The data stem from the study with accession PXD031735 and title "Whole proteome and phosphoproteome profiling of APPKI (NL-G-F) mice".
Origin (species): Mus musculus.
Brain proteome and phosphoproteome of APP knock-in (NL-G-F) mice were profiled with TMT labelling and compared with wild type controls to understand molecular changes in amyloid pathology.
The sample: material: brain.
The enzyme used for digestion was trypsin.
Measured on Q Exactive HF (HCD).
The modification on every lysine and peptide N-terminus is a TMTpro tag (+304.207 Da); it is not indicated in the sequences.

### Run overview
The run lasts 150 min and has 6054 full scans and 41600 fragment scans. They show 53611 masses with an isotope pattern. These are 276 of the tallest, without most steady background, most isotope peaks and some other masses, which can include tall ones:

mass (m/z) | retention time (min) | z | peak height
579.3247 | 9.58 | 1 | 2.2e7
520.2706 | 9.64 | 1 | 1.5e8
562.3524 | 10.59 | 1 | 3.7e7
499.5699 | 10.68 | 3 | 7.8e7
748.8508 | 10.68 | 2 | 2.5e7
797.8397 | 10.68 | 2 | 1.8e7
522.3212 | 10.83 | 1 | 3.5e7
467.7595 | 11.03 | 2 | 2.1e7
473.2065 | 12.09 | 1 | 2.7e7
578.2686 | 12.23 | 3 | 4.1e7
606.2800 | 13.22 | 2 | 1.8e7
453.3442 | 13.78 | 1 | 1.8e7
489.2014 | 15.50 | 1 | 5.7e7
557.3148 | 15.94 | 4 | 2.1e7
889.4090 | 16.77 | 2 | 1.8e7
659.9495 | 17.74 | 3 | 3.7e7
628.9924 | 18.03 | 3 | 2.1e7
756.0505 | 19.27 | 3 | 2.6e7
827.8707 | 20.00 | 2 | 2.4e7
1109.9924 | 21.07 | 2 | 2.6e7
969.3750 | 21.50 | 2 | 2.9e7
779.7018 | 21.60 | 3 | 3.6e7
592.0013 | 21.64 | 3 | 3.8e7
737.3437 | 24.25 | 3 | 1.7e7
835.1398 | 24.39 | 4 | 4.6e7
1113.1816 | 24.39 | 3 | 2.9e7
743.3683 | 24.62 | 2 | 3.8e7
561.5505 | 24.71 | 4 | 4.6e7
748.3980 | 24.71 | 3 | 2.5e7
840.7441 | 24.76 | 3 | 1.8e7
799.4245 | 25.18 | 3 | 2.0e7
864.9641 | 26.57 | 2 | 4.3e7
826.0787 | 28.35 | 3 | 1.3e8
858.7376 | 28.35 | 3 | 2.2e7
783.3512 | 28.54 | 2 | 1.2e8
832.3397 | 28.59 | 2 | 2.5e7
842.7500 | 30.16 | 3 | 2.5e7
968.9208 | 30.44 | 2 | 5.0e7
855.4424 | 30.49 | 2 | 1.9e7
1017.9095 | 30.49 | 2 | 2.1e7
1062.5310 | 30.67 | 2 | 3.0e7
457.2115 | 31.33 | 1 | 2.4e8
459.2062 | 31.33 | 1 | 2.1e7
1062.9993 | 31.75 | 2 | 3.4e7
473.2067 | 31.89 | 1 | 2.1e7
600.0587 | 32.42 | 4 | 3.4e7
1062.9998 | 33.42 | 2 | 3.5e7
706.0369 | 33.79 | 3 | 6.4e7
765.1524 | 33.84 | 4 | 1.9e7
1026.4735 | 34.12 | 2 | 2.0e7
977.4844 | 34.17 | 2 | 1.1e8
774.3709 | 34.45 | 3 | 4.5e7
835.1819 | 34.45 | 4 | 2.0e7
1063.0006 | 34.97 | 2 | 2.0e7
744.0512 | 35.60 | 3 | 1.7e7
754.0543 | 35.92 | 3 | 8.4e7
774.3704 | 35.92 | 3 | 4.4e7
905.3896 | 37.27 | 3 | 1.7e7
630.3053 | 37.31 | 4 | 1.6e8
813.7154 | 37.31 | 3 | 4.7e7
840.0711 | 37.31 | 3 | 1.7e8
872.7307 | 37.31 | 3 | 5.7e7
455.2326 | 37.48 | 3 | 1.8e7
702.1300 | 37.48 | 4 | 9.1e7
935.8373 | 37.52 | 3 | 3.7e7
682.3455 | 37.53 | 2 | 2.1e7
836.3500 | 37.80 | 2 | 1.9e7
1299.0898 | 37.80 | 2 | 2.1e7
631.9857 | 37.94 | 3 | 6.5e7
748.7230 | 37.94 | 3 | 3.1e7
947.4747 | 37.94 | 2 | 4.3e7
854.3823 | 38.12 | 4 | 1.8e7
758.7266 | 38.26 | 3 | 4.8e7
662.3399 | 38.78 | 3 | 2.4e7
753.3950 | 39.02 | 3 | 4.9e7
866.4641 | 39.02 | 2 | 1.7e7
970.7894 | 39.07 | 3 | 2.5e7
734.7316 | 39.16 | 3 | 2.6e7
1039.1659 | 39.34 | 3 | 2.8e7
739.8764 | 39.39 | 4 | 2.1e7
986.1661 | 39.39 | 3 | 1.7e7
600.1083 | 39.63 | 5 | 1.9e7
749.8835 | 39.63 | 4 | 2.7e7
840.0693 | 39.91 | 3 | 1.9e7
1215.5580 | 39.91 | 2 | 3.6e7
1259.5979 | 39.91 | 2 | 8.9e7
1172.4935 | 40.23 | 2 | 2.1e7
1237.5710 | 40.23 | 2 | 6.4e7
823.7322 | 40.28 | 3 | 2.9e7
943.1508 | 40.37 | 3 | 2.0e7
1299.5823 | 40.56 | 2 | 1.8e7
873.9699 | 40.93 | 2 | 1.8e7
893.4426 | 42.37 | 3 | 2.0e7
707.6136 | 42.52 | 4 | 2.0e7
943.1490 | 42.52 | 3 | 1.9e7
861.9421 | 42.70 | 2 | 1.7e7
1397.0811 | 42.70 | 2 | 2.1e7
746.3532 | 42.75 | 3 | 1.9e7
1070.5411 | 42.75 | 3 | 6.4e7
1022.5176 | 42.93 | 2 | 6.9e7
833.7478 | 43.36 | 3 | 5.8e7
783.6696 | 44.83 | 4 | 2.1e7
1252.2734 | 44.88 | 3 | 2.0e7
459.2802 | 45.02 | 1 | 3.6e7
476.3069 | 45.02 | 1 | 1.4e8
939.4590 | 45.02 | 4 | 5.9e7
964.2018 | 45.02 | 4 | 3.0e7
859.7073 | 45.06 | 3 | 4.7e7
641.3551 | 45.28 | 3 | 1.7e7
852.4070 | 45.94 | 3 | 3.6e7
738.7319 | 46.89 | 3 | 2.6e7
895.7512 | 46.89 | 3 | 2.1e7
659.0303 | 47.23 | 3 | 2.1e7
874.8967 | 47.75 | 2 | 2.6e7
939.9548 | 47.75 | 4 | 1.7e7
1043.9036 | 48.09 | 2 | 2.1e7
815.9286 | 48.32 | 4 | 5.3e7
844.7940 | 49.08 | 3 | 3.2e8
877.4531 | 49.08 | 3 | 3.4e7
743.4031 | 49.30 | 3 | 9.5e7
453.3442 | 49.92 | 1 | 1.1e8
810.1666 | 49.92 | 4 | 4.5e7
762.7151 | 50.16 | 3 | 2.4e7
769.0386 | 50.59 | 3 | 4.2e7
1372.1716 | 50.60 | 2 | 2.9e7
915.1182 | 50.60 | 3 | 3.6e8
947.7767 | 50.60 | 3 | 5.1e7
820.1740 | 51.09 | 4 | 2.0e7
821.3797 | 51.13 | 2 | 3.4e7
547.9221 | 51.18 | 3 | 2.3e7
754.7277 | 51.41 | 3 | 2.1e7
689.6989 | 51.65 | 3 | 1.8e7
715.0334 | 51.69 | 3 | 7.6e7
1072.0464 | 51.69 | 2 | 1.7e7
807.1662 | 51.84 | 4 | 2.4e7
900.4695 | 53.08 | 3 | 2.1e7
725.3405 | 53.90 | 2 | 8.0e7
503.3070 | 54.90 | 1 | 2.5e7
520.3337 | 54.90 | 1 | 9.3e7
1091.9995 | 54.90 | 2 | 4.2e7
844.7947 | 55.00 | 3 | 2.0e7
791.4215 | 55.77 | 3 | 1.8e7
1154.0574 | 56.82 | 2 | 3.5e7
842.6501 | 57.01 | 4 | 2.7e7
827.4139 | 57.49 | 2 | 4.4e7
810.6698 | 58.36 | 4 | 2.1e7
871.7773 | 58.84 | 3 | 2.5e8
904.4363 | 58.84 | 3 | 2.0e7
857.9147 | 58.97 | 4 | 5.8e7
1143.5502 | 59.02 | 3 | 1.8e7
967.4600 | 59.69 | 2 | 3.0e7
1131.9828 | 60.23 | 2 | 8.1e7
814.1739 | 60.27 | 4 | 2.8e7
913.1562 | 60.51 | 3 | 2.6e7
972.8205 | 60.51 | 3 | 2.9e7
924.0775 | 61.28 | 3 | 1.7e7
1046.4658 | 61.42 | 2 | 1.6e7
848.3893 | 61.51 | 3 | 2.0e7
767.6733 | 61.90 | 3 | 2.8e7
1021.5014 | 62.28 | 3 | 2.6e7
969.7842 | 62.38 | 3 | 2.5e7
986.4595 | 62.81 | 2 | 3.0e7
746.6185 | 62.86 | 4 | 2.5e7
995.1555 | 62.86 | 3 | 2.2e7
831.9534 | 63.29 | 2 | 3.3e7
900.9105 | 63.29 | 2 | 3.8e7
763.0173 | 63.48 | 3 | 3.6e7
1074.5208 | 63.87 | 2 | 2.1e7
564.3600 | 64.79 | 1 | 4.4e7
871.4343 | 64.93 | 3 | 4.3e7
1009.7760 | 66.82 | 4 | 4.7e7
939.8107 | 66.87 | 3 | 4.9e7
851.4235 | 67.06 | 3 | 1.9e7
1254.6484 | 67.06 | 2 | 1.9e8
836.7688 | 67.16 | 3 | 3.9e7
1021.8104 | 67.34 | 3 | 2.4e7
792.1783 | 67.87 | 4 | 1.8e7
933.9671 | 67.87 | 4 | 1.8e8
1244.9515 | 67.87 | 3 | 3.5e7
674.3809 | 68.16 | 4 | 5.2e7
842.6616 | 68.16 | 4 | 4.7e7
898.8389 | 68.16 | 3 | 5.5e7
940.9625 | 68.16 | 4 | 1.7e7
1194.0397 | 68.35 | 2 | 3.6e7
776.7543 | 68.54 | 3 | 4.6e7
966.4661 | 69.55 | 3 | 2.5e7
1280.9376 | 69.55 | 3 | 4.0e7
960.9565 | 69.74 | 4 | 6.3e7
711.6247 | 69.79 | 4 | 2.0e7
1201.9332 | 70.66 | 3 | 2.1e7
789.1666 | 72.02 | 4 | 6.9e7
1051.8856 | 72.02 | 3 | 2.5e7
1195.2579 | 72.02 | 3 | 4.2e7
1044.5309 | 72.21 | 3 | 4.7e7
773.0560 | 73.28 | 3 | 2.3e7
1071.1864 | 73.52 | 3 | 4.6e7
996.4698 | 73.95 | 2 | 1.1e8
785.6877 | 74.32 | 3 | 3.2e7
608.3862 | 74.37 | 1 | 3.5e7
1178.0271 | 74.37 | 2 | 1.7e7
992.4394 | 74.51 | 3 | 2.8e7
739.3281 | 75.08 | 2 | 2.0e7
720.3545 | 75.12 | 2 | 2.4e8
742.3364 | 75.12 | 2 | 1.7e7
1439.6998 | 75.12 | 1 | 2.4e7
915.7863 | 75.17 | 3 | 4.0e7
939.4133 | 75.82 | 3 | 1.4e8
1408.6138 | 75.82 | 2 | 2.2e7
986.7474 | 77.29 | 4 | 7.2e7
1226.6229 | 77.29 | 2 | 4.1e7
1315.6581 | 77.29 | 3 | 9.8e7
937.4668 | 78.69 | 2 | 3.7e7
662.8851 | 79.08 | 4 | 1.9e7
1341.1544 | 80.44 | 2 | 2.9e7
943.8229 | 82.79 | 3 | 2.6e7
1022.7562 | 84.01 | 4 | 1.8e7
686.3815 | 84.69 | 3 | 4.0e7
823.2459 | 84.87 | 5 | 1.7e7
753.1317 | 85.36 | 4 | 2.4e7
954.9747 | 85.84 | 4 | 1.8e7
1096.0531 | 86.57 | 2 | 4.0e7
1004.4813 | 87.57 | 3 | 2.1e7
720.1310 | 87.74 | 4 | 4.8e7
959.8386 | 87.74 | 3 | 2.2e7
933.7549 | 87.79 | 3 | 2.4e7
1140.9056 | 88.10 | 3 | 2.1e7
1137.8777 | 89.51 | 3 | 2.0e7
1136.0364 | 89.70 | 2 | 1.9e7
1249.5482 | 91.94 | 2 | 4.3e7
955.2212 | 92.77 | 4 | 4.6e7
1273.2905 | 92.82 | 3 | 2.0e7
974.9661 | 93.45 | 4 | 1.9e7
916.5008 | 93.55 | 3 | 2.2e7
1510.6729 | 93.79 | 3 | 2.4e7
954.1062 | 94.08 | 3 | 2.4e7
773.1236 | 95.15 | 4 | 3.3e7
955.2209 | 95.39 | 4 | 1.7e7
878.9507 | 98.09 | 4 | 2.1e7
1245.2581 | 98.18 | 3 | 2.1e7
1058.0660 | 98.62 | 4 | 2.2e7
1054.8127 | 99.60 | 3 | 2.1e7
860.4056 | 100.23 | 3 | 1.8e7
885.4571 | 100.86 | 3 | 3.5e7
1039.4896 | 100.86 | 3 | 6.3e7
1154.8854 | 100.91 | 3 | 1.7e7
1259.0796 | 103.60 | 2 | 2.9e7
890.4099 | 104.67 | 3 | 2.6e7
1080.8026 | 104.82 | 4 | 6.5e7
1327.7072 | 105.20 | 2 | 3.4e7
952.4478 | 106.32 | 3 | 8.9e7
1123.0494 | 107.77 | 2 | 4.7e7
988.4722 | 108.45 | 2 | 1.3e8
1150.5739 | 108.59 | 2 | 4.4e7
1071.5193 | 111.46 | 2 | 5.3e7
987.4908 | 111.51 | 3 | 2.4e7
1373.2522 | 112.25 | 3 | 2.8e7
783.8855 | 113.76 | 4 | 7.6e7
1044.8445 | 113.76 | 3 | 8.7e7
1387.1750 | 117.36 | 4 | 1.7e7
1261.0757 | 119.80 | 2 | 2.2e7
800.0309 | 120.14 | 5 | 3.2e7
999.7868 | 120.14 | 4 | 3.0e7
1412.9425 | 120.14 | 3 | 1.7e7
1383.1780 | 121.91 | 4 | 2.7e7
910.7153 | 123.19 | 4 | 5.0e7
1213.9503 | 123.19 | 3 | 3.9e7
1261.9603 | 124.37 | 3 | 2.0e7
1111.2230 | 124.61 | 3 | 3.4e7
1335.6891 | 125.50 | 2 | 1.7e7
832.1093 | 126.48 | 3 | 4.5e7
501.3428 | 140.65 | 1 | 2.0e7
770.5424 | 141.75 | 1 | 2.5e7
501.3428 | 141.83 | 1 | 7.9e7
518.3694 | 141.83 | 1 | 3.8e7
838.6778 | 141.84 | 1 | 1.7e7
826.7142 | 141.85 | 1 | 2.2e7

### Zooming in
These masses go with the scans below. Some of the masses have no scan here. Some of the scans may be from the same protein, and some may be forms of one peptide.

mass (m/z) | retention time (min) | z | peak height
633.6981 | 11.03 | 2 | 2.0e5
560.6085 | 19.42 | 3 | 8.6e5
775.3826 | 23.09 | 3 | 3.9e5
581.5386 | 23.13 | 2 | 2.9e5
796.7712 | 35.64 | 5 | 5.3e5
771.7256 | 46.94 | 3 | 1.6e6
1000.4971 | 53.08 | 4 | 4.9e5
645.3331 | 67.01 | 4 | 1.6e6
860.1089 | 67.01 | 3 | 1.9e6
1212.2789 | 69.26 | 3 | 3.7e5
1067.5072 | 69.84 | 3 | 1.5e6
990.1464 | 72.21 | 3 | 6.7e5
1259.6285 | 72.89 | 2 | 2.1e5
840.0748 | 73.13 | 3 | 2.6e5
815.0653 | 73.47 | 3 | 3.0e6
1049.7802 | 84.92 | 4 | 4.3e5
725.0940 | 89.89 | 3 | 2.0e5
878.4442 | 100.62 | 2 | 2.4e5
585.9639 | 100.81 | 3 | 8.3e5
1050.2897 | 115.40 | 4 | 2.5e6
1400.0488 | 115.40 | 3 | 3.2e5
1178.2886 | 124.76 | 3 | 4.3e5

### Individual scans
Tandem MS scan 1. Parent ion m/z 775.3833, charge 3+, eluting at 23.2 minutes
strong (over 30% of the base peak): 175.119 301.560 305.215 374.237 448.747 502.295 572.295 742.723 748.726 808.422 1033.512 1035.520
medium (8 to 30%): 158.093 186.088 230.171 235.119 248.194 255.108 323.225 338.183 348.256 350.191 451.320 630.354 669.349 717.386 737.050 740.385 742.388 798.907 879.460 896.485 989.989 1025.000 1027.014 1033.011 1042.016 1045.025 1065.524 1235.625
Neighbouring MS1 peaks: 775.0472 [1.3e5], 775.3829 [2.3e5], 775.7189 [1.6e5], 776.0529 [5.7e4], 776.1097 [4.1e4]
Proposed peptide: S(+79.97)QQSAGQGLGEAPRPHYR picked at isotope +1
Assignment confidence: 90%
Source protein: Breakpoint cluster region protein (Bcr, Q6PAJ1)
Labelled peaks: y1 175.119, y2 338.183, y4 572.295, y7 896.485, y7^2 448.747, y1-NH3 158.093, y6-NH3 808.422, y7-NH3 879.460, y9-NH3 1065.524, y11-NH3 1235.625, b2-H3PO4 502.295, b3-H3PO4 630.354, b4-H3PO4 717.386, precursor-H3PO4^3 742.388, tag ion 305.215, precursor-H3PO4^3 M+1 742.723

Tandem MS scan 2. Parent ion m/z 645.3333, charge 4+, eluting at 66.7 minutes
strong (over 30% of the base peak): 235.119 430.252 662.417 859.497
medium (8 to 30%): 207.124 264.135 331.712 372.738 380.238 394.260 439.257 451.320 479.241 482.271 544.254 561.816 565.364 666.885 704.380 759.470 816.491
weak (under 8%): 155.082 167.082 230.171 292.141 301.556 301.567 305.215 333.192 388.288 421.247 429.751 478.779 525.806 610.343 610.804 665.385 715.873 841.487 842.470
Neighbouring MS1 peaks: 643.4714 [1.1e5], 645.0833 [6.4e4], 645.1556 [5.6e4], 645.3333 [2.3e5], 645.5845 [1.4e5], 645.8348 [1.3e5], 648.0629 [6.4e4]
Proposed peptide: RTLS(+79.97)DPPS(+79.97)PLPHGPPNK
Assignment confidence: 85%
Alternative assignments: RT(+79.97)LSDPPS(+79.97)PLPHGPPNK (prob. 15%)
Source protein: Arf-GAP with SH3 domain, ANK repeat and PH domain-containing protein 1 (Asap1, Q9QWY8)
Labelled peaks (first sequence): y1 451.320, y2 565.364, y3 662.417, y3^2 331.712, y4 759.470, y4^2 380.238, y5 816.491, y7^2 525.806, b5^2 479.241, y10-H3PO4^2 665.385, b4-H3PO4^2 372.738, b5-H3PO4 859.497, b5-H3PO4^2 430.252, b6-H3PO4^2 478.779, b8-H3PO4^2 610.804, b10-H3PO4^2 715.873, GP internal 155.082, PH-CO internal 207.124, PH internal 235.119, PHG internal 292.141, tag ion 305.215

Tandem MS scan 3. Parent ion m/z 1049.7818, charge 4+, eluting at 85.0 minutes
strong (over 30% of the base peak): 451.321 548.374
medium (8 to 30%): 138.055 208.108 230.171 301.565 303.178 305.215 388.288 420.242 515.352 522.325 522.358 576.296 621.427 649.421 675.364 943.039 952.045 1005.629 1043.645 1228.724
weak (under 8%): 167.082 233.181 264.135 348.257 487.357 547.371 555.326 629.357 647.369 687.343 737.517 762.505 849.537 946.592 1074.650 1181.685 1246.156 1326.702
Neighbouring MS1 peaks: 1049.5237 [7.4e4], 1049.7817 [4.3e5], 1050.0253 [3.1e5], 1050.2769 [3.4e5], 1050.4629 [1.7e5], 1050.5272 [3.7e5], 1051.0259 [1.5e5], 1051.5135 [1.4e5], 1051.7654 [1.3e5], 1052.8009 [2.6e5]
Proposed peptide: KNEEAAEEGFKDTESS(+79.97)PGSS(+79.97)PPSLTPK
Assignment confidence: 40%
Alternative assignments: KNEEAAEEGFKDTESSPGS(+79.97)S(+79.97)PPSLTPK (prob. 10%); KNEEAAEEGFKDTES(+79.97)SPGSS(+79.97)PPSLTPK (prob. 10%); KNEEAAEEGFKDTES(+79.97)S(+79.97)PGSSPPSLTPK (prob. 10%); something else (prob. 30%)
Source protein: Tyrosine-protein kinase ABL1 (Abl1, P00520), if the peptide is right
Labelled peaks (first sequence): y1 451.321, y2 548.374, y3 649.421, y4 762.505, y5 849.537, y6 946.592, y7 1043.645, y7^2 522.325, b1 737.517, b4^2 555.326, b14^2 1246.156, tag ion 305.215

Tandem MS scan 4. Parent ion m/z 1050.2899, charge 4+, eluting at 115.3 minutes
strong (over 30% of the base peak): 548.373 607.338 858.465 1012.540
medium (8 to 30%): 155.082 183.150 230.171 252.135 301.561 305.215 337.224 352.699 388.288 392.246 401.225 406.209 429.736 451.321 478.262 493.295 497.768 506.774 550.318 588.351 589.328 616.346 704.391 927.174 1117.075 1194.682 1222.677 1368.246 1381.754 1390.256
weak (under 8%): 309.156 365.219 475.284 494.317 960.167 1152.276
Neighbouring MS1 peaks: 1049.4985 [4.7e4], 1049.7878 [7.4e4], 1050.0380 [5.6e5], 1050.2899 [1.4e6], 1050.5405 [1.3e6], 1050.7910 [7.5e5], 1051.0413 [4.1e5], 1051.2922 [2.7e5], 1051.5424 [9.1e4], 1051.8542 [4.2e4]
Proposed peptide: STGGPPGPGPLPGPQGLSSSSGS(+79.97)RELLGAELRTS(+79.97)PK picked at isotope +1
Assignment confidence: 15%
Alternative assignments: STGGPPGPGPLPGPQGLSS(+79.97)SSGSRELLGAELRTS(+79.97)PK picked at isotope +1 (prob. 15%); STGGPPGPGPLPGPQGLS(+79.97)SSSGSRELLGAELRTS(+79.97)PK picked at isotope +1 (prob. 15%); STGGPPGPGPLPGPQGLSSSS(+79.97)GSRELLGAELRTS(+79.97)PK picked at isotope +1 (prob. 15%); something else (prob. 40%)
Source protein: Arf-GAP with GTPase, ANK repeat and PH domain-containing protein 2 (Agap2, Q3UHD9), if the peptide is right
Labelled peaks (first sequence): y1 451.321, y2 548.373, b1 392.246, b2 493.295, b3 550.318, b4 607.338, b5 704.391, b7 858.465, b9 1012.540, b11 1222.677, y6-H3PO4^2 494.317, b2-H2O 475.284, b4-H2O 589.328, a11 1194.682, GP internal 155.082, GPP internal 252.135, GGPP internal 309.156, PGPL internal 365.219, PPGPG internal 406.209, tag ion 305.215

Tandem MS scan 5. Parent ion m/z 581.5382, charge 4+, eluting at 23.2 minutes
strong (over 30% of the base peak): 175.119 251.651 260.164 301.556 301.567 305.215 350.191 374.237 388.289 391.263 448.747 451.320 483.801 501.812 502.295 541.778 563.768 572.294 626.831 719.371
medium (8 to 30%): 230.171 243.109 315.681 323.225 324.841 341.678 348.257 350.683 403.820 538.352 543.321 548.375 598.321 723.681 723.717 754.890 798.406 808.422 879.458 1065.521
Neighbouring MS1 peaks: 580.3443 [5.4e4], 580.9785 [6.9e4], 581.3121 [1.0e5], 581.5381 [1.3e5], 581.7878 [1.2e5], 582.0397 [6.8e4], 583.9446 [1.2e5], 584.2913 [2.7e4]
Proposed peptide: S(+79.97)QQSAGQGLGEAPRPHYR
Assignment confidence: 99%
Source protein: Breakpoint cluster region protein (Bcr, Q6PAJ1)
Labelled peaks: y1 175.119, y4 572.294, y7^2 448.747, y9^2 541.778, y10^2 598.321, y11^2 626.831, y13^2 719.371, y14^2 754.890, y15^2 798.406, y6-NH3 808.422, y7-NH3 879.458, y9-NH3 1065.521, b2-H3PO4 502.295, GQG internal 243.109, tag ion 305.215

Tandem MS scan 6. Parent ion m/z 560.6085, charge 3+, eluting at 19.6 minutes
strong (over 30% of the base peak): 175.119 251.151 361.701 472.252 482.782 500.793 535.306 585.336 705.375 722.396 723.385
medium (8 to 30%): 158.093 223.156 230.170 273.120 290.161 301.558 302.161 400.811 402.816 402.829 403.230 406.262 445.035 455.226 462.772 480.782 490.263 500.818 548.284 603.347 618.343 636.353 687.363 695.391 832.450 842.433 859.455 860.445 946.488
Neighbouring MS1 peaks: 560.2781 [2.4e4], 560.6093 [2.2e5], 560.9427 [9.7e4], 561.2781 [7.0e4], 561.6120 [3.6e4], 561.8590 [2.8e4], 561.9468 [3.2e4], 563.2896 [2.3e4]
Proposed peptide: TETSHHLS(+79.97)LDR
Assignment confidence: 99%
Source protein: Arf-GAP with SH3 domain, ANK repeat and PH domain-containing protein 1 (Asap1, Q9QWY8)
Labelled peaks: y1 175.119, y3 403.230, b1 406.262, b2 535.306, b3 636.353, b4 723.385, b5 860.445, y1-NH3 158.093, y2-NH3 273.120, y4-H3PO4 472.252, y5-H3PO4 585.336, y6-H3PO4 722.396, y6-H3PO4^2 361.701, y7-H3PO4 859.455, y8-H3PO4 946.488, b3-H2O 618.343, b4-H2O 705.375, b5-H2O 842.433, a4 695.391, a5 832.450, HL-CO internal 223.156, HL internal 251.151

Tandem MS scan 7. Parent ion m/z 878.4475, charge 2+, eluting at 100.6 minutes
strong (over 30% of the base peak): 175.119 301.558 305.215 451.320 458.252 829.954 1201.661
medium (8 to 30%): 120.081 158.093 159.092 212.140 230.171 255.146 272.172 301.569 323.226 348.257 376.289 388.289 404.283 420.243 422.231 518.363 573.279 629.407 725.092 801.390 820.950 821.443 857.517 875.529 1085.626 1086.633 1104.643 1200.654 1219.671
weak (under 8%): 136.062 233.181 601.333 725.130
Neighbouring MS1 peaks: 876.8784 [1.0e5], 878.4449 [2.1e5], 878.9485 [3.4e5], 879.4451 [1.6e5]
Proposed peptide: VRS(+79.97)LDLDDWPR
Assignment confidence: 90%
Source protein: Arf-GAP with GTPase, ANK repeat and PH domain-containing protein 2 (Agap2, Q3UHD9)
Labelled peaks: y1 175.119, y2 272.172, y3 458.252, y4 573.279, y6 801.390, b1 404.283, y1-NH3 158.093, y2-NH3 255.146, b3-H3PO4 629.407, b5-H3PO4 857.517, b7-H3PO4 1085.626, b8-H3PO4 1200.654, a1 376.289, imm(W) 159.092, tag ion 305.215

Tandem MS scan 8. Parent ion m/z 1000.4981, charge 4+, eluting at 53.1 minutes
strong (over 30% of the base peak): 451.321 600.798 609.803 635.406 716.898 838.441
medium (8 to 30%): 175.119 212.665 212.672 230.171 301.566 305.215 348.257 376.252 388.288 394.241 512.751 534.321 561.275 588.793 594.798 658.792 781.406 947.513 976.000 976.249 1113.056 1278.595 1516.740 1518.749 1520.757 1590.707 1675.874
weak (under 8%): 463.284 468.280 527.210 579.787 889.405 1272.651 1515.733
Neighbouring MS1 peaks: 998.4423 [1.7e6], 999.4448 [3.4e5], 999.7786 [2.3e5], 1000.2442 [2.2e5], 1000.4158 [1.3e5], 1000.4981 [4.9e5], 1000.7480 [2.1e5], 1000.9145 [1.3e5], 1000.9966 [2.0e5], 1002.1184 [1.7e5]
Proposed peptide: ASAPRPPPAPADGADPAPVEESEARPDGEGS(+79.97)PSK picked at isotope +1
Assignment confidence: 90%
Source protein: Breakpoint cluster region protein (Bcr, Q6PAJ1)
Labelled peaks: y1 451.321, y3 635.406, b1 376.252, b2 463.284, b3 534.321, b5^2 394.241, b12^2 716.898, b15 1675.874, b15^2 838.441, y7-H3PO4 947.513, y19-H3PO4^2 1113.056, a1 348.257, PADGAD internal 527.210, tag ion 305.215

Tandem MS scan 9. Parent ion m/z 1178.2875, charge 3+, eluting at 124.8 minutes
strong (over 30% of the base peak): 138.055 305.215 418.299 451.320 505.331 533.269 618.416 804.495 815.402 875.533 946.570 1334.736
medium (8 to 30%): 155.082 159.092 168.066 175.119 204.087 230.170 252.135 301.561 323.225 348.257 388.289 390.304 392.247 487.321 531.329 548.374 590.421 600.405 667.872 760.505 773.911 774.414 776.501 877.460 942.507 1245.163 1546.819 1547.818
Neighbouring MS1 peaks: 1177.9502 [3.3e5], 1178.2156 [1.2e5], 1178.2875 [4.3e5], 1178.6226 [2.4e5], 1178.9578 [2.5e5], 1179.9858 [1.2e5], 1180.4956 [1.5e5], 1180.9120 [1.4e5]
Proposed peptide: LSLWAAPPGPPLSGGLS(+79.97)PDSKPGGAPSSSR picked at isotope +1
Assignment confidence: 70%
Alternative assignments: LSLWAAPPGPPLS(+79.97)GGLSPDSKPGGAPSSSR picked at isotope +1 (prob. 20%)
Source protein: Arf-GAP with GTPase, ANK repeat and PH domain-containing protein 2 (Agap2, Q3UHD9)
Labelled peaks (first sequence): y1 175.119, y5 533.269, y9 815.402, y11 1334.736, y11^2 667.872, y13 1546.819, y13^2 773.911, b1 418.299, b2 505.331, b3 618.416, b4 804.495, b5 875.533, b6 946.570, b2-H2O 487.321, b3-H2O 600.405, a1 390.304, a3 590.421, a4 776.501, PG internal 155.082, PPG internal 252.135, imm(W) 159.092, tag ion 305.215, y13^2 M+1 774.414, y13 M+1 1547.818

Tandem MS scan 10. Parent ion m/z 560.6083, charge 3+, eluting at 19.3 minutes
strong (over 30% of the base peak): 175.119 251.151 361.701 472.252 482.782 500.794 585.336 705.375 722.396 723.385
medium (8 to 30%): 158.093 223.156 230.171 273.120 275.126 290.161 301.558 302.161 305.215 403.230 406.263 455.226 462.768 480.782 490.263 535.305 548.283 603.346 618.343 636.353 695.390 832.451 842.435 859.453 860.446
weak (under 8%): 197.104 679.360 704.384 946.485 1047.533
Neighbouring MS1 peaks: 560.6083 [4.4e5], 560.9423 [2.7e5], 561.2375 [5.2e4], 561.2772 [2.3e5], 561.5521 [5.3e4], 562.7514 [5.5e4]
Same precursor as scan 6 and at about the same time. The peaks in common include scan 6's b1, b2, b3, b4, b5, y1 and y3.
Proposed peptide: TETSHHLS(+79.97)LDR
Assignment confidence: 99%
Source protein: Arf-GAP with SH3 domain, ANK repeat and PH domain-containing protein 1 (Asap1, Q9QWY8)
Labelled peaks: y1 175.119, y3 403.230, b1 406.263, b2 535.305, b3 636.353, b4 723.385, b5 860.446, y1-NH3 158.093, y2-NH3 273.120, y4-H3PO4 472.252, y5-H3PO4 585.336, y6-H3PO4 722.396, y6-H3PO4^2 361.701, y7-H3PO4 859.453, y8-H3PO4 946.485, y9-H3PO4 1047.533, b3-H2O 618.343, b4-H2O 705.375, b5-H2O 842.435, a4 695.390, a5 832.451, HL-CO internal 223.156, HL internal 251.151, HH internal 275.126, tag ion 305.215

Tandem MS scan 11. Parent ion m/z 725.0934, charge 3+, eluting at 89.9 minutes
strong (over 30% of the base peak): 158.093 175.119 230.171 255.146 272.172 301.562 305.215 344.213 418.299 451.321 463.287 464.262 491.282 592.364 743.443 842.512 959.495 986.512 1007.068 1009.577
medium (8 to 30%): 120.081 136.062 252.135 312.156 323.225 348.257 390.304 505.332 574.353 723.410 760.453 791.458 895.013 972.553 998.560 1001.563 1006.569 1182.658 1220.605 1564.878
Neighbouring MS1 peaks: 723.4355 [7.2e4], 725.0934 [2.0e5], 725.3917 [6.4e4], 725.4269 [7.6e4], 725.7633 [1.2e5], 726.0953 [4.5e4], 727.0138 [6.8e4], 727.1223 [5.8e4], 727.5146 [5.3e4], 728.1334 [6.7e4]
Proposed peptide: LSSPATLNSRVATVSLPR
Assignment confidence: 99%
Source protein: Trypsin (P00761, Sus scrofa), a common contaminant
Labelled peaks: y1 175.119, y2 272.172, y7 743.443, y8 842.512, y15^2 791.458, b1 418.299, b2 505.332, b3 592.364, b5 760.453, b15^2 895.013, y1-NH3 158.093, y2-NH3 255.146, y11-NH3 1182.658, y15-NH3 1564.878, b3-H2O 574.353, a1 390.304, tag ion 305.215

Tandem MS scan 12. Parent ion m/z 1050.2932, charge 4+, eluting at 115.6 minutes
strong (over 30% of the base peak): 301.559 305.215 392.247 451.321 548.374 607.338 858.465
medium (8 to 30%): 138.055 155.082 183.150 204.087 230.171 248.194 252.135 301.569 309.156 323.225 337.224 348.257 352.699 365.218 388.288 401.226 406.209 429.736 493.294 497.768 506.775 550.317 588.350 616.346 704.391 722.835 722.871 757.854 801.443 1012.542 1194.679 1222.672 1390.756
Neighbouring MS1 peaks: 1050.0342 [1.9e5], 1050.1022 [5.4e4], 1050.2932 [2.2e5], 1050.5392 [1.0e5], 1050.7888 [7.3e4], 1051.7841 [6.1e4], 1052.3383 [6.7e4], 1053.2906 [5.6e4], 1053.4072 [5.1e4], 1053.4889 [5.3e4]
Proposed peptide: STGGPPGPGPLPGPQGLSS(+79.97)SSGSRELLGAELRTS(+79.97)PK picked at isotope +1
Assignment confidence: 10%
Alternative assignments: STGGPPGPGPLPGPQGLS(+79.97)SSSGSRELLGAELRTS(+79.97)PK picked at isotope +1 (prob. 10%); STGGPPGPGPLPGPQGLSSSSGS(+79.97)RELLGAELRTS(+79.97)PK picked at isotope +1 (prob. 10%); STGGPPGPGPLPGPQGLSSS(+79.97)SGSRELLGAELRTS(+79.97)PK picked at isotope +1 (prob. 10%); something else (prob. 60%)
Source protein: Arf-GAP with GTPase, ANK repeat and PH domain-containing protein 2 (Agap2, Q3UHD9), if the peptide is right
Labelled peaks (first sequence): y1 451.321, y2 548.374, b1 392.247, b2 493.294, b3 550.317, b4 607.338, b5 704.391, b6 801.443, b7 858.465, b9 1012.542, b11 1222.672, a11 1194.679, GP internal 155.082, GPP internal 252.135, GGPP internal 309.156, PGPL internal 365.218, PPGPG internal 406.209, tag ion 305.215

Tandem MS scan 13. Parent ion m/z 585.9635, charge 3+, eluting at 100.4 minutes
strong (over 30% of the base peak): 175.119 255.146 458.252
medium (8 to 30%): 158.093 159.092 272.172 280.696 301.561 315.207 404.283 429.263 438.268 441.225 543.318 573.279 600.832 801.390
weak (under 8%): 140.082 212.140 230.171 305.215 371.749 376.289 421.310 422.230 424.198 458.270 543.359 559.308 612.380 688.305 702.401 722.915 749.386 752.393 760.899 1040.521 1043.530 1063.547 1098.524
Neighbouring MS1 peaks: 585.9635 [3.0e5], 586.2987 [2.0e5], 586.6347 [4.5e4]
The same neutral mass as scan 7, at another charge and at about the same time. Shared peaks include scan 7's b1, y1, y2, y3, y4 and y6.
Proposed peptide: VRS(+79.97)LDLDDWPR
Assignment confidence: 99%
Source protein: Arf-GAP with GTPase, ANK repeat and PH domain-containing protein 2 (Agap2, Q3UHD9)
Labelled peaks: y1 175.119, y2 272.172, y3 458.252, y4 573.279, y5 688.305, y6 801.390, b1 404.283, b2^2 280.696, y1-NH3 158.093, y2-NH3 255.146, y3-NH3 441.225, y9-H3PO4 1098.524, b2-NH3 543.359, b3-H3PO4^2 315.207, b4-H3PO4^2 371.749, b5-H3PO4^2 429.263, b7-H3PO4^2 543.318, b8-H3PO4^2 600.832, a1 376.289, imm(W) 159.092, tag ion 305.215

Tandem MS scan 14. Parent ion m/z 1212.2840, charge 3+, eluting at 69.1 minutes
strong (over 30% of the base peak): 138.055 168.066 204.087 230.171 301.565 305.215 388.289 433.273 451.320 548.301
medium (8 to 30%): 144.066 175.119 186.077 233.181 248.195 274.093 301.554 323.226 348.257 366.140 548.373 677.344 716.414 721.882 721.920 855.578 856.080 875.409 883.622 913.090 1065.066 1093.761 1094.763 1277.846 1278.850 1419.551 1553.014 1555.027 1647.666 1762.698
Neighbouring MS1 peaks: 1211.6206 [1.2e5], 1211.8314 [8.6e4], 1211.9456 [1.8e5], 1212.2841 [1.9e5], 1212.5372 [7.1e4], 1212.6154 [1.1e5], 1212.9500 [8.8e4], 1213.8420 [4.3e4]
Proposed peptide: QDEM(+15.99)DES(+79.97)DDDLDDKPSPIKK picked at isotope +2
Assignment confidence: 90%
Source protein: Arf-GAP with SH3 domain, ANK repeat and PH domain-containing protein 1 (Asap1, Q9QWY8)
Labelled peaks: y1 451.320, y2 883.622, y4 1093.761, y6 1277.846, y7^2 855.578, y8^2 913.090, b1 433.273, b2 548.301, b3 677.344, b5-CH4SO 875.409, tag ion 305.215, y7^2 M+1 856.080, y4 M+1 1094.763, y6 M+1 1278.850

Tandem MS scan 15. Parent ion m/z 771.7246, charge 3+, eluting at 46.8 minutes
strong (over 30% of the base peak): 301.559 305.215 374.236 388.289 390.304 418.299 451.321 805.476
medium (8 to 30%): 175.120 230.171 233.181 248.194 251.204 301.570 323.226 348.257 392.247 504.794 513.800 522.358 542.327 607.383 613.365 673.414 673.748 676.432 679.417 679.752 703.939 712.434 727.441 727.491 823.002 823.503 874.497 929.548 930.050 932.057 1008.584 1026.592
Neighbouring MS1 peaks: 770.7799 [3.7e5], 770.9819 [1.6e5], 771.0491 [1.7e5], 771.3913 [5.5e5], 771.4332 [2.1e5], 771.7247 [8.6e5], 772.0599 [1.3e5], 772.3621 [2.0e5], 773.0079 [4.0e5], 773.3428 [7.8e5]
Proposed peptide: no peptide assigned

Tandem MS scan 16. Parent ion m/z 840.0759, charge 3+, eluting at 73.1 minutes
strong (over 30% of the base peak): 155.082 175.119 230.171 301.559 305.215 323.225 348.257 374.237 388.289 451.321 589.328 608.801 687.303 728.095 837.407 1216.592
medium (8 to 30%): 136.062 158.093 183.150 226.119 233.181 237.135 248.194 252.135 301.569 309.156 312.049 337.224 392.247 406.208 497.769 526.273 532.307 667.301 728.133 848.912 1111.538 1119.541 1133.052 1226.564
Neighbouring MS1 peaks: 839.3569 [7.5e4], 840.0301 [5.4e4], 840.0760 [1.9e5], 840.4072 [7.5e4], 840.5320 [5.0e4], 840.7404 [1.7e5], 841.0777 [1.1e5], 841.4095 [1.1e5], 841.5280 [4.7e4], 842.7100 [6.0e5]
Proposed peptide: ST(+79.97)GGPPGPGPLPGPQGLSSSSGSR
Assignment confidence: 75%
Alternative assignments: S(+79.97)TGGPPGPGPLPGPQGLSSSSGSR (prob. 10%)
Source protein: Arf-GAP with GTPase, ANK repeat and PH domain-containing protein 2 (Agap2, Q3UHD9)
Labelled peaks (first sequence): y1 175.119, y4 406.208, y7 667.301, y9 837.407, y12 1119.541, y13 1216.592, y13^2 608.801, b1 392.247, b4 687.303, y1-NH3 158.093, b3-H3PO4 532.307, b4-H3PO4 589.328, GPP internal 252.135, GGPP internal 309.156, tag ion 305.215

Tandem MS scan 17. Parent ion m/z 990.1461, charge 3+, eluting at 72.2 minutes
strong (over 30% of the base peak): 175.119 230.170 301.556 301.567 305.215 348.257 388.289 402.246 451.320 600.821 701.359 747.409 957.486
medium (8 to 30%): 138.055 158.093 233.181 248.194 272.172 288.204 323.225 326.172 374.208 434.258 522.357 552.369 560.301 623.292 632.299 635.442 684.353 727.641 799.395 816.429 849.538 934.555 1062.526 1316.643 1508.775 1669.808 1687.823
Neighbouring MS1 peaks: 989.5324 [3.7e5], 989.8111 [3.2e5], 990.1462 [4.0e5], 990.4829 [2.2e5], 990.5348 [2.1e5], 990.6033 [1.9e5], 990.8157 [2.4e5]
Proposed peptide: unidentified

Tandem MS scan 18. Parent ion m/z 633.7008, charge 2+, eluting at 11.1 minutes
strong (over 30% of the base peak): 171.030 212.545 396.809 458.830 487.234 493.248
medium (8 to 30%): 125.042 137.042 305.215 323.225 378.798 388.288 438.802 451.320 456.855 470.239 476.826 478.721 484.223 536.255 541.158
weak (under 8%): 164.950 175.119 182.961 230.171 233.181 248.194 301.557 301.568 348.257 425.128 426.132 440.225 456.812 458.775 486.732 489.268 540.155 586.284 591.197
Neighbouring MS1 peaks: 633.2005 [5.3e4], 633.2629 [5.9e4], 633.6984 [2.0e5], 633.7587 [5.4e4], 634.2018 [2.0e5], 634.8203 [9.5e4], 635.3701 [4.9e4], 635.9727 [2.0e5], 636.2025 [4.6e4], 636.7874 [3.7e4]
Proposed peptide: unknown

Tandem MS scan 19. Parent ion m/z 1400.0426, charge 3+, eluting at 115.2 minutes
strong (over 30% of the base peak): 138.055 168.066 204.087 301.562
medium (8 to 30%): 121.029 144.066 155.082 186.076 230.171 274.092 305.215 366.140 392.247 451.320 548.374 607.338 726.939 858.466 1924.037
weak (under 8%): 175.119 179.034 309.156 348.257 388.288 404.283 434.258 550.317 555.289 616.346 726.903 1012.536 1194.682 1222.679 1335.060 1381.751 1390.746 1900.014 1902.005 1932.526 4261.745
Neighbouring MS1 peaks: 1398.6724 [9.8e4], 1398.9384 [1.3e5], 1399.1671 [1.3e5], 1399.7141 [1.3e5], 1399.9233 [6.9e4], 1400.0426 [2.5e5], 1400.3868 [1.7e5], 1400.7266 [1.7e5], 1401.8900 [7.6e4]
Proposed peptide: STGGPPGPGPLPGPQGLSS(+79.97)SSGSRELLGAELRTS(+79.97)PK picked at isotope +1
Assignment confidence: 5%
Alternative assignments: STGGPPGPGPLPGPQGLS(+79.97)SSSGSRELLGAELRTS(+79.97)PK picked at isotope +1 (prob. 5%); STGGPPGPGPLPGPQGLSSSSGS(+79.97)RELLGAELRTS(+79.97)PK picked at isotope +1 (prob. 5%); STGGPPGPGPLPGPQGLSSS(+79.97)SGSRELLGAELRTS(+79.97)PK picked at isotope +1 (prob. 5%); something else (prob. 80%)
Source protein: Arf-GAP with GTPase, ANK repeat and PH domain-containing protein 2 (Agap2, Q3UHD9), if the peptide is right
Labelled peaks (first sequence): y1 451.320, y2 548.374, b1 392.247, b3 550.317, b4 607.338, b7 858.466, b9 1012.536, b11 1222.679, y14-NH3 1924.037, a11 1194.682, GGPP internal 309.156, tag ion 305.215

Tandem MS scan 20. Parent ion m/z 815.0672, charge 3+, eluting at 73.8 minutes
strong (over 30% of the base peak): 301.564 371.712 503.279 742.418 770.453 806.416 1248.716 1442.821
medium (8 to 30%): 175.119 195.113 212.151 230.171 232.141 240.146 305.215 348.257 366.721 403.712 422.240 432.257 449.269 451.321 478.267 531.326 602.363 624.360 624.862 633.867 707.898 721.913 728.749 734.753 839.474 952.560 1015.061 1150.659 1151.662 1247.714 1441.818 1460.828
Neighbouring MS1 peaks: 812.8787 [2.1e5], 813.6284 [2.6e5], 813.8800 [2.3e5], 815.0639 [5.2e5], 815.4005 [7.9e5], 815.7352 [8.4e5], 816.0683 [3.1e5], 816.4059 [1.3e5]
Proposed peptide: M(+15.99)DRT(+79.97)PPPPTLS(+79.97)PAAVTVGR
Assignment confidence: 98%
Source protein: Polyhomeotic-like protein 3 (Phc3, Q8CHP6)
Labelled peaks: y1 175.119, y2 232.141, y4 432.257, y5 531.326, y6 602.363, y8 770.453, y9-H3PO4 839.474, y10-H3PO4 952.560, y12-H3PO4 1150.659, y13-H3PO4 1247.714, y13-H3PO4^2 624.360, y15-H3PO4 1441.818, b2-CH4SO 503.279, b4-H3PO4 806.416, b4-H3PO4^2 403.712, tag ion 305.215, y13-H3PO4^2 M+1 624.862, y13-H3PO4 M+1 1248.716

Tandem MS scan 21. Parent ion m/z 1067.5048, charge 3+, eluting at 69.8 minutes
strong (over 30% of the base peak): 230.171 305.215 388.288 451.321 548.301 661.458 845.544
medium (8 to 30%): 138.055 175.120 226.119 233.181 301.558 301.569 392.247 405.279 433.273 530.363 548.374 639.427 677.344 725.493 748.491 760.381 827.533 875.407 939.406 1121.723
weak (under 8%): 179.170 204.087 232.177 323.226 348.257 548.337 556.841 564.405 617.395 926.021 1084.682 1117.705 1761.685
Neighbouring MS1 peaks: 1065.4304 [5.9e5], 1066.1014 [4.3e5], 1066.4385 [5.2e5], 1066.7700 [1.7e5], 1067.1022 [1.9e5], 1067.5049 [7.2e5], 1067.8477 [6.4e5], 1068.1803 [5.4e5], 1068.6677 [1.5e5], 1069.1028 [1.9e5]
Proposed peptide: QDEM(+15.99)DES(+79.97)DDDLDDKPSPIK
Assignment confidence: 99%
Source protein: Arf-GAP with SH3 domain, ANK repeat and PH domain-containing protein 1 (Asap1, Q9QWY8)
Labelled peaks: y1 451.321, y2 564.405, y3 661.458, y4 748.491, y5 845.544, y6^2 639.427, y11^2 926.021, b1 433.273, b2 548.301, b3 677.344, b5 939.406, y5-H2O 827.533, b4-CH4SO 760.381, b5-CH4SO 875.407, a1 405.279, KP internal 530.363, DK internal 548.337, KPS internal 617.395, tag ion 305.215

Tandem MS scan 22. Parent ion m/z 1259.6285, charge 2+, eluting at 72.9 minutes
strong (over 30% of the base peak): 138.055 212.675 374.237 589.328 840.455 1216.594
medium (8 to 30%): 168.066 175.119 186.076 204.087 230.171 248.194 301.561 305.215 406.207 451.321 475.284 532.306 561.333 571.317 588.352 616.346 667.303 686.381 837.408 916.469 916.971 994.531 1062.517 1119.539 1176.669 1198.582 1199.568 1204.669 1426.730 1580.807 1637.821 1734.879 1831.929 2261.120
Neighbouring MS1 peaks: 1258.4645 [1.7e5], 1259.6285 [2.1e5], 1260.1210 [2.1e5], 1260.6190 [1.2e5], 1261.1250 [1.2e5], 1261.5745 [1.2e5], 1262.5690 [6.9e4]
Proposed peptide: S(+79.97)TGGPPGPGPLPGPQGLSSSSGSR
Assignment confidence: 85%
Alternative assignments: something else (prob. 15%)
Source protein: Arf-GAP with GTPase, ANK repeat and PH domain-containing protein 2 (Agap2, Q3UHD9)
Labelled peaks: y1 175.119, y4 406.207, y7 667.303, y9 837.408, y11 1062.517, y12 1119.539, y13 1216.594, y15 1426.730, y17 1580.807, y18 1637.821, y19 1734.879, y20 1831.929, y20^2 916.469, y13-H2O 1198.582, y13-NH3 1199.568, b2-H3PO4 475.284, b3-H3PO4 532.306, b4-H3PO4 589.328, b5-H3PO4 686.381, b7-H3PO4 840.455, b9-H3PO4 994.531, b11-H3PO4 1204.669, tag ion 305.215, y20^2 M+1 916.971

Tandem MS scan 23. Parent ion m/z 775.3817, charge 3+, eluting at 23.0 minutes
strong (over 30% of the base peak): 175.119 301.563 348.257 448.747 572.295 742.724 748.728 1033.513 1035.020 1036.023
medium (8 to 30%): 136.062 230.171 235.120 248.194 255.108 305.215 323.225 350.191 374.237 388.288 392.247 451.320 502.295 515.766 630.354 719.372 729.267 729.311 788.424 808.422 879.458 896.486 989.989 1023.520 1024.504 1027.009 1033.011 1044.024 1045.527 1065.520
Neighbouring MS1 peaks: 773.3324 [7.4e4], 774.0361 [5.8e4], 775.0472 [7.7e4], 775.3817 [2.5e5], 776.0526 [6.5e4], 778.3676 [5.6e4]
Proposed peptide: S(+79.97)QQSAGQGLGEAPRPHYR picked at isotope +1
Assignment confidence: 85%
Alternative assignments: SQQS(+79.97)AGQGLGEAPRPHYR picked at isotope +1 (prob. 5%)
Source protein: Breakpoint cluster region protein (Bcr, Q6PAJ1)
Labelled peaks (first sequence): y1 175.119, y4 572.295, y7 896.486, y7^2 448.747, y13^2 719.372, y6-NH3 808.422, y7-NH3 879.458, y9-NH3 1065.520, b2-H3PO4 502.295, b3-H3PO4 630.354, b5-H3PO4 788.424, tag ion 305.215

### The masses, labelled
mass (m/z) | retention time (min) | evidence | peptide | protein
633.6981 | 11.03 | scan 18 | unlabelled | -
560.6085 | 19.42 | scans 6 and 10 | TETSHHLS(+79.97)LDR | Asap1
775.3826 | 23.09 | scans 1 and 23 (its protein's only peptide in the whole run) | S(+79.97)QQSAGQGLGEAPRPHYR picked at isotope +1 | Bcr (rests on one peptide)
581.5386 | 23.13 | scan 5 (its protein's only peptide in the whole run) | S(+79.97)QQSAGQGLGEAPRPHYR | Bcr (rests on one peptide)
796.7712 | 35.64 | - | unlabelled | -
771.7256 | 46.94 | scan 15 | unlabelled | -
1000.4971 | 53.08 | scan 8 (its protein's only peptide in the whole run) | ASAPRPPPAPADGADPAPVEESEARPDGEGS(+79.97)PSK picked at isotope +1 | Bcr (rests on one peptide)
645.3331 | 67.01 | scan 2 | RTLS(+79.97)DPPS(+79.97)PLPHGPPNK (site uncertain) | Asap1
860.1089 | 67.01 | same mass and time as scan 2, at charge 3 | RTLS(+79.97)DPPS(+79.97)PLPHGPPNK (site uncertain) | Asap1
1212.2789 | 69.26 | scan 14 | QDEM(+15.99)DES(+79.97)DDDLDDKPSPIKK picked at isotope +2 | Asap1
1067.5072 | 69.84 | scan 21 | QDEM(+15.99)DES(+79.97)DDDLDDKPSPIK | Asap1
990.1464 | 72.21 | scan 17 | unlabelled | -
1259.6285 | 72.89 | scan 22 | S(+79.97)TGGPPGPGPLPGPQGLSSSSGSR | Agap2
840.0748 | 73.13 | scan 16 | ST(+79.97)GGPPGPGPLPGPQGLSSSSGSR (site uncertain) | Agap2
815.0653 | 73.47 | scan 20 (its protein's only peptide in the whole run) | M(+15.99)DRT(+79.97)PPPPTLS(+79.97)PAAVTVGR | Phc3 (rests on one peptide)
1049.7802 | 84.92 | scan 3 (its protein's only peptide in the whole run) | KNEEAAEEGFKDTESS(+79.97)PGSS(+79.97)PPSLTPK (only a guess) | Abl1, if the peptide is right (rests on one peptide)
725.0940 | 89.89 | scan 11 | LSSPATLNSRVATVSLPR | Trypsin (P00761) of Sus scrofa, a contaminant
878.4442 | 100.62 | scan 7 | VRS(+79.97)LDLDDWPR | Agap2
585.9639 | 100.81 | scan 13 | VRS(+79.97)LDLDDWPR | Agap2
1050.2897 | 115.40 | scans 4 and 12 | STGGPPGPGPLPGPQGLSSSSGS(+79.97)RELLGAELRTS(+79.97)PK picked at isotope +1 (only a guess) | Agap2, if the peptide is right
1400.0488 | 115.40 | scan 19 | STGGPPGPGPLPGPQGLSS(+79.97)SSGSRELLGAELRTS(+79.97)PK picked at isotope +1 (only a guess) | Agap2, if the peptide is right
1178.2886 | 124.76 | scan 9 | LSLWAAPPGPPLSGGLS(+79.97)PDSKPGGAPSSSR picked at isotope +1 (site uncertain) | Agap2

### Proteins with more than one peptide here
- Scans 1, 5, 8 and 23: 2 peptides of Breakpoint cluster region protein (Bcr, Q6PAJ1). These scans cover residues 92-125 and 216-233 of its 1270 residues.
- Scans 2, 6, 10, 14 and 21: 4 peptides of Arf-GAP with SH3 domain, ANK repeat and PH domain-containing protein 1 (Asap1, Q9QWY8). These scans cover residues 726-745, 851-867 and 921-931 of its 1147 residues.
- Scans 7, 9, 13, 16 and 22: 3 peptides of Arf-GAP with GTPase, ANK repeat and PH domain-containing protein 2 (Agap2, Q3UHD9). These scans cover residues 112-141, 349-372 and 977-987 of its 1186 residues. Scans 4, 12 and 19 may belong here too.